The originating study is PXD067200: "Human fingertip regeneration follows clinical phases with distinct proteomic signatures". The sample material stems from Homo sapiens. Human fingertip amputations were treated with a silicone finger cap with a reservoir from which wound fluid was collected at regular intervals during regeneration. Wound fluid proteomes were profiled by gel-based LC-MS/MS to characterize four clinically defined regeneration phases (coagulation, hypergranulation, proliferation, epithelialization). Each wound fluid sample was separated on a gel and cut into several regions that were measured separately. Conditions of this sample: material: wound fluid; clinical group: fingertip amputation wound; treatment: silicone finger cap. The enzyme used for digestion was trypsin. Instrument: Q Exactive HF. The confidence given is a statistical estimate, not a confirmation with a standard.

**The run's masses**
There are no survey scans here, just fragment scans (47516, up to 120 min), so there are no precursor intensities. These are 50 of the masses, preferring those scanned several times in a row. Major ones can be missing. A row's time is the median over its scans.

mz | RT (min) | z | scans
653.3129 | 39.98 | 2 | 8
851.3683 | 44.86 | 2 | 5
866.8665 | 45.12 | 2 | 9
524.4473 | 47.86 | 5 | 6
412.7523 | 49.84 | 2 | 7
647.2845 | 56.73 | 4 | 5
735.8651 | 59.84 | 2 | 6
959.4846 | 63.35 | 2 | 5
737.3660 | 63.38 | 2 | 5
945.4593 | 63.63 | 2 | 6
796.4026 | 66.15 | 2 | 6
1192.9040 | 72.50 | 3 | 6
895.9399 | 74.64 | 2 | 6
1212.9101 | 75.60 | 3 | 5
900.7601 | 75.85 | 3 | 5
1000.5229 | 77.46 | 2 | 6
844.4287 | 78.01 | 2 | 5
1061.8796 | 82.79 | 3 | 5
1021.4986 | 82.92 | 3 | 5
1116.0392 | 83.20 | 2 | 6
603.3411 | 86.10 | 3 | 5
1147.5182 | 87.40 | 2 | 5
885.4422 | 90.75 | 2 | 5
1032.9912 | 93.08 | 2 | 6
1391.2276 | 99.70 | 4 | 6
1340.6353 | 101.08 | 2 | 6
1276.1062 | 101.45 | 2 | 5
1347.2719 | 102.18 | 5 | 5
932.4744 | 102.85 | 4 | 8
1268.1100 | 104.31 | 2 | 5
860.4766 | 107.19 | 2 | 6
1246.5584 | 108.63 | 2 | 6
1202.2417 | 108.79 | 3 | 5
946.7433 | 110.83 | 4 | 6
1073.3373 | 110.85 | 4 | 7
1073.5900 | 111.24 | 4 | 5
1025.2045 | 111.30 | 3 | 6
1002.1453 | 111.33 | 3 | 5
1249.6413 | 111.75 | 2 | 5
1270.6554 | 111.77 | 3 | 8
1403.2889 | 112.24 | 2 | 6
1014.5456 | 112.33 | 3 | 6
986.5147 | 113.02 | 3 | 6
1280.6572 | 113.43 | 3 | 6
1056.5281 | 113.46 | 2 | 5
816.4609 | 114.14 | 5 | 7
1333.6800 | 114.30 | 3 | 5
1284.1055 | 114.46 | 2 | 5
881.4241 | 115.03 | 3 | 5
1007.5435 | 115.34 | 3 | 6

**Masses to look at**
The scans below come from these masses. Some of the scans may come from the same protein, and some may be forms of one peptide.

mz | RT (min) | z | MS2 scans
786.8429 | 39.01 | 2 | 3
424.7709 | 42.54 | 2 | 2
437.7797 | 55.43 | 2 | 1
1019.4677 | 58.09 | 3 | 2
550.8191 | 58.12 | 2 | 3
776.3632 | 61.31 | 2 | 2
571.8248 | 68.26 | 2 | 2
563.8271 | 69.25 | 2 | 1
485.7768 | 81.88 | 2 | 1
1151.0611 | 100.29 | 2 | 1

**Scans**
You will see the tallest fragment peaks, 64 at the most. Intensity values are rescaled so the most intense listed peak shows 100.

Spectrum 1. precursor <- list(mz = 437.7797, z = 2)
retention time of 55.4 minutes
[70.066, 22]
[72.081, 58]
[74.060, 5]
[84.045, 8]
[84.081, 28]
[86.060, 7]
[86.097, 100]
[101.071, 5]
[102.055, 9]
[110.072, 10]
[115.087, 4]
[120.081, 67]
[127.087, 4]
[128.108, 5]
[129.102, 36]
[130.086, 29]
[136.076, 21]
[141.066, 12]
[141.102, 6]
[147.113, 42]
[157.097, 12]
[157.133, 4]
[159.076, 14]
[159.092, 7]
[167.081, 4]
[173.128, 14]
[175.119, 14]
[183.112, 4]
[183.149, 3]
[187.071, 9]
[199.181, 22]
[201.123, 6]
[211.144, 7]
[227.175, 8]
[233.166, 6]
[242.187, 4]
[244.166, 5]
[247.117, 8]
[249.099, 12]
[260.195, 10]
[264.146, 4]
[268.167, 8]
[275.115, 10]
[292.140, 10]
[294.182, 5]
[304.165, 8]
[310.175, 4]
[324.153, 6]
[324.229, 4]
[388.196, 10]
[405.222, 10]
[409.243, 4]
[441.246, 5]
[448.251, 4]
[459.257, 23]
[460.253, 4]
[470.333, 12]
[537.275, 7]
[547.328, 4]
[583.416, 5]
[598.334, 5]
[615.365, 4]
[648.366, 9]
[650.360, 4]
Assignment: (+26)-QHLPLIK
Certainty: favoured
Lower-ranked matches: none in contention
Peak annotations: 70.066 [immonium P], 84.045 [immonium Q-NH3], 84.081 [immonium K-NH3], 86.097 [immonium L/I], 101.071 [immonium Q], 110.072 [immonium H], 127.087 [a1], 129.102 [y1-H2O], 130.086 [y1-NH3], 147.113 [y1], 242.187 [y2-H2O], 260.195 [y2], 264.146 [a2], 275.115 [b2-NH3], 292.140 [b2], 324.229 [internal LPL], 388.196 [b3-NH3], 405.222 [b3], 470.333 [y4], 583.416 [y5], 598.334 [b5-NH3], 615.365 [b5]

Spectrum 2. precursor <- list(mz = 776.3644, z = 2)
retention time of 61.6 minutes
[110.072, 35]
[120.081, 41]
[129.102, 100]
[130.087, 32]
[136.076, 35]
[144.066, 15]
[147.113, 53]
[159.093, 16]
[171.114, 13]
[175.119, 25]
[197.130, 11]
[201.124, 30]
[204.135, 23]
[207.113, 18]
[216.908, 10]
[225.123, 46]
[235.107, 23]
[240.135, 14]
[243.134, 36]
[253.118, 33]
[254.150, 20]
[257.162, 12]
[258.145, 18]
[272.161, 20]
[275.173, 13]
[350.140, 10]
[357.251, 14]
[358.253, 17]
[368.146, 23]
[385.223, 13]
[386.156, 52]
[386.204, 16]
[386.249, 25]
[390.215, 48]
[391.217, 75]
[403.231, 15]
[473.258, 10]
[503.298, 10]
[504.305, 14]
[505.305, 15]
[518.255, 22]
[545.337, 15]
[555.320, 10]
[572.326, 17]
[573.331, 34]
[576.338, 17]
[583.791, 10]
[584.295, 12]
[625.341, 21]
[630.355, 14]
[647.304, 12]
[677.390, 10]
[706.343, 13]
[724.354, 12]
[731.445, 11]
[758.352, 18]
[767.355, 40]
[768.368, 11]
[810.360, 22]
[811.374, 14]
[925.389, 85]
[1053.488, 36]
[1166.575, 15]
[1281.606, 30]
Assignment: (ac)-EVDLKDYEDQQK
Certainty: favoured
Lower-ranked matches: none in contention
Peak annotations: 129.102 [y1-H2O], 130.087 [y1-NH3], 136.076 [immonium Y], 144.066 [a1], 147.113 [y1], 243.134 [a2], 253.118 [b2-H2O], 257.162 [y2-H2O], 258.145 [y2-NH3], 275.173 [y2], 368.146 [b3-H2O], 385.223 [y3-H2O], 386.156 [b3], 386.204 [y3-NH3], 403.231 [y3], 518.255 [y4], 583.791 [y9++], 584.295 [y9++ isotope], 647.304 [y5], 724.354 [b6-H2O], 767.355 [parent-H2O++], 810.360 [y6], 925.389 [y7], 1053.488 [y8], 1166.575 [y9], 1281.606 [y10]

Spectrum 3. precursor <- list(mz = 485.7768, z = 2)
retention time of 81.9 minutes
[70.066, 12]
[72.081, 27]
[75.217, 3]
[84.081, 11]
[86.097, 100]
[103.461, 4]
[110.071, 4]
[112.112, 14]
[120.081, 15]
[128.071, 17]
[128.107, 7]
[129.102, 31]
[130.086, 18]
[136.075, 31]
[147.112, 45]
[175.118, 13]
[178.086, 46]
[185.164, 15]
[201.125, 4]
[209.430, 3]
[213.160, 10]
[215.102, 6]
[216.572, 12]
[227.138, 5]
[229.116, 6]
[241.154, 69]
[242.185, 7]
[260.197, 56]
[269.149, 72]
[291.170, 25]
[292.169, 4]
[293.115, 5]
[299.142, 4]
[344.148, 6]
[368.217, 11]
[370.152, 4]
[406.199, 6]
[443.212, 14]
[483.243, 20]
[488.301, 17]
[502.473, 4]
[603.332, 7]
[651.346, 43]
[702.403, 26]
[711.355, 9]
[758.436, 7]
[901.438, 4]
Assignment: (+26)-LEVDIDIK
Certainty: probable
Lower-ranked matches: none in contention
Peak annotations: 72.081 [immonium V], 84.081 [immonium K-NH3], 86.097 [immonium L/I], 112.112 [a1], 129.102 [y1-H2O], 130.086 [y1-NH3], 147.112 [y1], 201.125 [internal EV-CO], 215.102 [internal VD], 229.116 [internal EV], 241.154 [a2], 242.185 [y2-H2O], 260.197 [y2], 269.149 [b2], 368.217 [b3], 443.212 [internal VDID], 483.243 [b4], 488.301 [y4], 603.332 [y5], 702.403 [y6], 711.355 [b6]

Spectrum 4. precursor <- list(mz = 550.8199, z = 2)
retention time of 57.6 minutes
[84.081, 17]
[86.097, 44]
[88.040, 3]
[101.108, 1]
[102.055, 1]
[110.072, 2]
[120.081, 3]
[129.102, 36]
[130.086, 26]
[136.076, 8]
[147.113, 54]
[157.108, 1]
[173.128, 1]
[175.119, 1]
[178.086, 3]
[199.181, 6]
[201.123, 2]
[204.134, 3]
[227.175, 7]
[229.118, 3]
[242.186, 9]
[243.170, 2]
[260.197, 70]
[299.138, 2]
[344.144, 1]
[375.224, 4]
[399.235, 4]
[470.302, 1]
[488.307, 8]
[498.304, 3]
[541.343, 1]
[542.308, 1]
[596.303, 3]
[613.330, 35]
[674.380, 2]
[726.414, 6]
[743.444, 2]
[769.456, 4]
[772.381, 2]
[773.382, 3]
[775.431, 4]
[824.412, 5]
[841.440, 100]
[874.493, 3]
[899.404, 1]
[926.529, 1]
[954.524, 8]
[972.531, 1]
Relative to scan 3, the neutral mass is about 130.09 Da heavier. The peaks in common include scan 3's y1, y2 and y4. Shifted by that mass: that scan's b2 to 399.235 (b3 here), b3 to 498.304 (b4 here), b4 to 613.330 (b5 here), b6 to 841.440 (b7 here).
Assignment: RLEVDIDIK
Certainty: secure
Lower-ranked matches: none in contention
Peak annotations: 84.081 [immonium K-NH3], 86.097 [immonium L/I], 88.040 [immonium D], 101.108 [immonium K], 102.055 [immonium E], 129.102 [y1-H2O], 130.086 [y1-NH3], 147.113 [y1], 201.123 [internal EV-CO], 229.118 [internal EV], 242.186 [y2-H2O], 243.170 [y2-NH3], 260.197 [y2], 344.144 [internal EVD], 375.224 [y3], 399.235 [b3], 488.307 [y4], 498.304 [b4], 542.308 [parent-NH3++], 596.303 [b5-NH3], 613.330 [b5], 726.414 [b6], 824.412 [b7-NH3], 841.440 [b7], 926.529 [a8], 954.524 [b8]

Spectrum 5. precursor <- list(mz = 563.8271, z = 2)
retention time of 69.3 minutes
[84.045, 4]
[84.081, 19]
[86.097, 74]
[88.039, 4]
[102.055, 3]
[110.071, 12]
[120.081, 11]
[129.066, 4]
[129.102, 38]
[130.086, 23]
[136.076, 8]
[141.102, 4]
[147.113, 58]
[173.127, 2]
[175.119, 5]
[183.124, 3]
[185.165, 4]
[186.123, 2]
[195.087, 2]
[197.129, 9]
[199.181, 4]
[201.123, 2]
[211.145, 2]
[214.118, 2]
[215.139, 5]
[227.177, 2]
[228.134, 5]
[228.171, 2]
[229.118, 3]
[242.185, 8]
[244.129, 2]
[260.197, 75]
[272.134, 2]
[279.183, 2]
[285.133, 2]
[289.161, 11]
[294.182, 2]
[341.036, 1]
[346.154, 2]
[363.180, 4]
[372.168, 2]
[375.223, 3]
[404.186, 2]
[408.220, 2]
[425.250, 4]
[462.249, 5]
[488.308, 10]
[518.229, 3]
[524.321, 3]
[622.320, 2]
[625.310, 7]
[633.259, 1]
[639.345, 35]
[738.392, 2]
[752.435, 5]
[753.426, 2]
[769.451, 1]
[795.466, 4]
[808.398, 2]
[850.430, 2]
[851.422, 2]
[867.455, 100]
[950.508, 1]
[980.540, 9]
Against scan 4, the neutral mass is about 26.01 Da heavier. The peaks in common include that scan's y1, y2, y3 and y4. Moved by the same mass: that scan's b3 to 425.250, b4 to 524.321, b5 to 639.345, b6 to 752.435, b7 to 867.455.
Assignment: (+26)-RLEVDIDIK
Certainty: probable
Lower-ranked matches: none in contention
Peak annotations: 84.045 [immonium E-H2O], 84.081 [immonium K-NH3], 86.097 [immonium L/I], 88.039 [immonium D], 102.055 [immonium E], 129.102 [y1-H2O], 130.086 [y1-NH3], 147.113 [y1], 183.124 [b1], 201.123 [internal EV-CO], 229.118 [internal EV], 242.185 [y2-H2O], 260.197 [y2], 279.183 [b2-NH3], 375.223 [y3], 408.220 [b3-NH3], 425.250 [b3], 488.308 [y4], 524.321 [b4], 622.320 [b5-NH3], 639.345 [b5], 752.435 [b6], 850.430 [b7-NH3], 867.455 [b7], 980.540 [b8]

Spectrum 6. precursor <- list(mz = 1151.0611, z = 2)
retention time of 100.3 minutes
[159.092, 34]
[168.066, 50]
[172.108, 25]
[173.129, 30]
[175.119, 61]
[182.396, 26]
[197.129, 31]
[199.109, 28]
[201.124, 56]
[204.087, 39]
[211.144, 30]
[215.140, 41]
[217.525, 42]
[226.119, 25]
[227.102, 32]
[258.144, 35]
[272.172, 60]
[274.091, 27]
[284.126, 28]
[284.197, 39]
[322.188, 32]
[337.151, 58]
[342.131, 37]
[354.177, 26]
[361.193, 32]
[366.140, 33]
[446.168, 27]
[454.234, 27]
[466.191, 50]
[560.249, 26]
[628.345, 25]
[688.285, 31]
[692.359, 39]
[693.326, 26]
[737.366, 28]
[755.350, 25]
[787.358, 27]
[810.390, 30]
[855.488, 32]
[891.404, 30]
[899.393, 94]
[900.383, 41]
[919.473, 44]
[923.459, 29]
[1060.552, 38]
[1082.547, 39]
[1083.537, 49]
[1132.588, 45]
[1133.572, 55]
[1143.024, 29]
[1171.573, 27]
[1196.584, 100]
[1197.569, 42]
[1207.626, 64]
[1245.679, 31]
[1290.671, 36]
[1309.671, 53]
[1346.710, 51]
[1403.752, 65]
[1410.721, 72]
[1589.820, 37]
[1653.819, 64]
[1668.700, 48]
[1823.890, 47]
Assignment: QAATEFGWTLNYGGIALM(ox)WR
Certainty: probable
Lower-ranked matches: none in contention
Peak annotations: 159.092 [immonium W], 172.108 [a2], 175.119 [y1], 354.177 [b4-H2O], 361.193 [y2], 688.285 [b7-NH3], 692.359 [y5], 855.488 [y8-CH4SO], 891.404 [b8], 919.473 [y8], 1082.547 [y9], 1132.588 [y10-CH4SO], 1196.584 [y10], 1245.679 [y11-CH4SO], 1309.671 [y11], 1410.721 [y12], 1589.820 [y14-CH4SO], 1653.819 [y14]

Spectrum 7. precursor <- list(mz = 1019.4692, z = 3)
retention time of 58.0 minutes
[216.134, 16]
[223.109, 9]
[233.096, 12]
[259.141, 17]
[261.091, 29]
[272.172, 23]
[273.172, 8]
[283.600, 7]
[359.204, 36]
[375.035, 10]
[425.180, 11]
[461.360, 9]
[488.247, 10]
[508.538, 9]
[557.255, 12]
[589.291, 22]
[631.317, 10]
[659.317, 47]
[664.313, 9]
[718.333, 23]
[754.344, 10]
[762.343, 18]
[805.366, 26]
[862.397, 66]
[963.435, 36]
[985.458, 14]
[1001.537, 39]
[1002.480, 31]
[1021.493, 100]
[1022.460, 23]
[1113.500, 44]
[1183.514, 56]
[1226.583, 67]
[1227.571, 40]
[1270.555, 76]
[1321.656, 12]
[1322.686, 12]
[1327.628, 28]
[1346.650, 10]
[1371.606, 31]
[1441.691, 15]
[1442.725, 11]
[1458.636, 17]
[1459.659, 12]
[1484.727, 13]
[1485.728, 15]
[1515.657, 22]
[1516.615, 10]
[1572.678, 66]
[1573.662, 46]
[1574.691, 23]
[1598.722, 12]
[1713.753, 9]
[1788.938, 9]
Assignment: MELERPGGNEITR(cit)GGSTSYGTGSETESPR
Certainty: secure
Lower-ranked matches: none in contention
Peak annotations: 233.096 [a2], 259.141 [internal TR(cit)], 261.091 [b2], 272.172 [y2], 359.204 [y3], 488.247 [y4], 557.255 [b10++], 589.291 [y5], 659.317 [b5], 664.313 [b12++], 718.333 [y6], 805.366 [y7], 862.397 [y8], 963.435 [y9], 1113.500 [b10], 1183.514 [y11], 1226.583 [b11], 1270.555 [y12], 1327.628 [b12], 1371.606 [y13], 1458.636 [y14], 1484.727 [b13], 1485.728 [b13 isotope], 1515.657 [y15], 1572.678 [y16]

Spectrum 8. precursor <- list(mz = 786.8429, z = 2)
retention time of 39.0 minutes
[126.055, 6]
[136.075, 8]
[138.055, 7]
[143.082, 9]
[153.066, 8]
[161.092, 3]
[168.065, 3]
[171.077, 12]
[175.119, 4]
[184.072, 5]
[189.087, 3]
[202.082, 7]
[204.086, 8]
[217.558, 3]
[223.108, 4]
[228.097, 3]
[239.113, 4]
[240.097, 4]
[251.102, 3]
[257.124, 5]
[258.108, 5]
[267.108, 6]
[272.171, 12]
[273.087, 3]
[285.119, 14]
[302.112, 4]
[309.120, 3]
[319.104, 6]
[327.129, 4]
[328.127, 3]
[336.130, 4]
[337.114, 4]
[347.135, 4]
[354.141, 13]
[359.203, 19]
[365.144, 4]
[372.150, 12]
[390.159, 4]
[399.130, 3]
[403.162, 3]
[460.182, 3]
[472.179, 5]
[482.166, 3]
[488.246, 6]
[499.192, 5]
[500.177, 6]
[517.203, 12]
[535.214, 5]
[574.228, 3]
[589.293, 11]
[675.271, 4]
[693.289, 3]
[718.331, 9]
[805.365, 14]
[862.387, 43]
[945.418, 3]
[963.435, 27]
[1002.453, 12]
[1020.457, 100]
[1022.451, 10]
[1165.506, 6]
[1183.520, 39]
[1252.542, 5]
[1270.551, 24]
Against scan 7, the neutral mass is about 1483.71 Da lighter. Shared peaks include scan 7's y4, y5, y6, y7, y8, y9, y11 and y12.
Assignment: GGSTSYGTGSETESPR
Certainty: secure
Lower-ranked matches: none in contention
Peak annotations: 136.075 [immonium Y], 161.092 [internal ST-CO], 171.077 [internal ST-H2O], 175.119 [y1], 184.072 [b3-H2O], 189.087 [internal ST], 202.082 [b3], 223.108 [internal SY-CO], 251.102 [internal SY], 272.171 [y2], 285.119 [b4-H2O], 359.203 [y3], 372.150 [b5-H2O], 390.159 [b5], 488.246 [y4], 535.214 [b6-H2O], 589.293 [y5], 693.289 [b8-H2O], 718.331 [y6], 805.365 [y7], 862.387 [y8], 945.418 [y9-H2O], 963.435 [y9], 1002.453 [y10-H2O], 1020.457 [y10], 1165.506 [y11-H2O], 1183.520 [y11], 1252.542 [y12-H2O], 1270.551 [y12]

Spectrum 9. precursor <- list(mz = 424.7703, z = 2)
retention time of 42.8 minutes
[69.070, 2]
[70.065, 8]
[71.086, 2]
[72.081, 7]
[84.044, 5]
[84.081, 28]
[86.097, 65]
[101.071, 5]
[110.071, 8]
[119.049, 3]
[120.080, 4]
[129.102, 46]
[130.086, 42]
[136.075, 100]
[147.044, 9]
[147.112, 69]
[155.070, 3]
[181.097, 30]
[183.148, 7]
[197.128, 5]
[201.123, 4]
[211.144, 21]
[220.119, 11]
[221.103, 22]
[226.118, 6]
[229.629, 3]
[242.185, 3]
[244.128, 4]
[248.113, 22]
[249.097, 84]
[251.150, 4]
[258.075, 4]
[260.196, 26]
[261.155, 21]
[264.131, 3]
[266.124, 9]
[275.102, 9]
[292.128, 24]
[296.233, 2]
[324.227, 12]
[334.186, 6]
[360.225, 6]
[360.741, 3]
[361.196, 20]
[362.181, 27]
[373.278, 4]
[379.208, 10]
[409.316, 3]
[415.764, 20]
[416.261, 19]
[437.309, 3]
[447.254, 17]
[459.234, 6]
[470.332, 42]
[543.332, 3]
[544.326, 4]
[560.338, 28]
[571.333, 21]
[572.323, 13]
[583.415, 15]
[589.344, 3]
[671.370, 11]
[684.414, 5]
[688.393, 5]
Assignment: QHLPLIK
Certainty: secure
Lower-ranked matches: none in contention
Peak annotations: 70.065 [immonium P], 84.044 [immonium Q-NH3], 84.081 [immonium K-NH3], 86.097 [immonium L/I], 101.071 [a1], 110.071 [immonium H], 129.102 [y1-H2O], 130.086 [y1-NH3], 147.112 [y1], 183.148 [internal LP-CO], 211.144 [internal LP], 229.629 [b4-H2O++], 242.185 [y2-H2O], 248.113 [b2-H2O], 249.097 [b2-NH3], 251.150 [internal HL], 260.196 [y2], 266.124 [b2], 324.227 [internal LPL], 360.741 [y6++], 361.196 [b3-H2O], 362.181 [b3-NH3], 373.278 [y3], 379.208 [b3], 415.764 [parent-H2O++], 416.261 [parent-NH3++], 437.309 [internal LPLI], 459.234 [b4-NH3], 470.332 [y4], 571.333 [b5-H2O], 572.323 [b5-NH3], 583.415 [y5], 589.344 [b5], 684.414 [b6-H2O]

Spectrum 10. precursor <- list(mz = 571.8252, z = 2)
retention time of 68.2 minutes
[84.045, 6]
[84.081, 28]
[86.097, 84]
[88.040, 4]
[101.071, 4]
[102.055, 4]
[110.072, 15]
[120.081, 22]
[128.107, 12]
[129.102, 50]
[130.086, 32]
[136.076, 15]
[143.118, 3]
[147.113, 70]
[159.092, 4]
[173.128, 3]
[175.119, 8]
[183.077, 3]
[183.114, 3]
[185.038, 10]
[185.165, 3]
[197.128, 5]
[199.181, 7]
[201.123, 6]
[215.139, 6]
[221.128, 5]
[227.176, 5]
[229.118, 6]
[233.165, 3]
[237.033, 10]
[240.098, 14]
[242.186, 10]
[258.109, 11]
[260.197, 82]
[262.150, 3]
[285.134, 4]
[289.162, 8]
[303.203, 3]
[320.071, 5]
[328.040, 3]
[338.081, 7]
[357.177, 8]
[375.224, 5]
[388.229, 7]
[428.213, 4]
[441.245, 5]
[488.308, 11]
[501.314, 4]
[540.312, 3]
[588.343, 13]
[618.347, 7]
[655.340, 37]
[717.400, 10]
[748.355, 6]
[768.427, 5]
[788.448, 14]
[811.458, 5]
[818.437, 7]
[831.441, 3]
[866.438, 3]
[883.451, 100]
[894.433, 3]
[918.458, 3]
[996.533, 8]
Against scan 4, this peptide measures about 42.01 Da heavier. Shared peaks include that scan's y1, y2, y3 and y4. Moved by the same mass: that scan's b3 to 441.245, b4 to 540.312, b5 to 655.340, b6 to 768.427, b7 to 883.451.
Assignment: (ac)-RLEVDIDIK
Certainty: favoured
Lower-ranked matches: none in contention
Peak annotations: 84.045 [immonium E-H2O], 84.081 [immonium K-NH3], 86.097 [immonium L/I], 88.040 [immonium D], 102.055 [immonium E], 129.102 [y1-H2O], 130.086 [y1-NH3], 147.113 [y1], 201.123 [internal EV-CO], 229.118 [internal EV], 242.186 [y2-H2O], 260.197 [y2], 262.150 [b4-NH3++], 375.224 [y3], 441.245 [b3], 488.308 [y4], 540.312 [b4], 655.340 [b5], 768.427 [b6], 831.441 [y7], 883.451 [b7], 996.533 [b8]

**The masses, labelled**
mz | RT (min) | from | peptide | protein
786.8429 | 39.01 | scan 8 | GGSTSYGTGSETESPR | FGA
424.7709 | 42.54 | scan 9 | QHLPLIK | FGA
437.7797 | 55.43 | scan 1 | (+26)-QHLPLIK (uncertain) | FGA, if the peptide is right
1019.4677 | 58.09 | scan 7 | MELERPGGNEITR(cit)GGSTSYGTGSETESPR | FGA
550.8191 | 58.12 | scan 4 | RLEVDIDIK | FGA
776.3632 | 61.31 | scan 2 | (ac)-EVDLKDYEDQQK (uncertain) | FGA, if the peptide is right
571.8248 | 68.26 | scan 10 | (ac)-RLEVDIDIK (uncertain) | FGA, if the peptide is right
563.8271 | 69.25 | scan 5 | (+26)-RLEVDIDIK | FGA
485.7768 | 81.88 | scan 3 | (+26)-LEVDIDIK | FGA
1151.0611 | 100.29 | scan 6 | QAATEFGWTLNYGGIALM(ox)WR | PGD

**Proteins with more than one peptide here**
- Scans 3, 4, 5, 7, 8 and 9: 5 peptides of Fibrinogen alpha chain (FGA, P02671). These scans cover residues 168-176, 219-225 and 259-287 of its 866 residues. Scans 1, 2 and 10 may belong here too.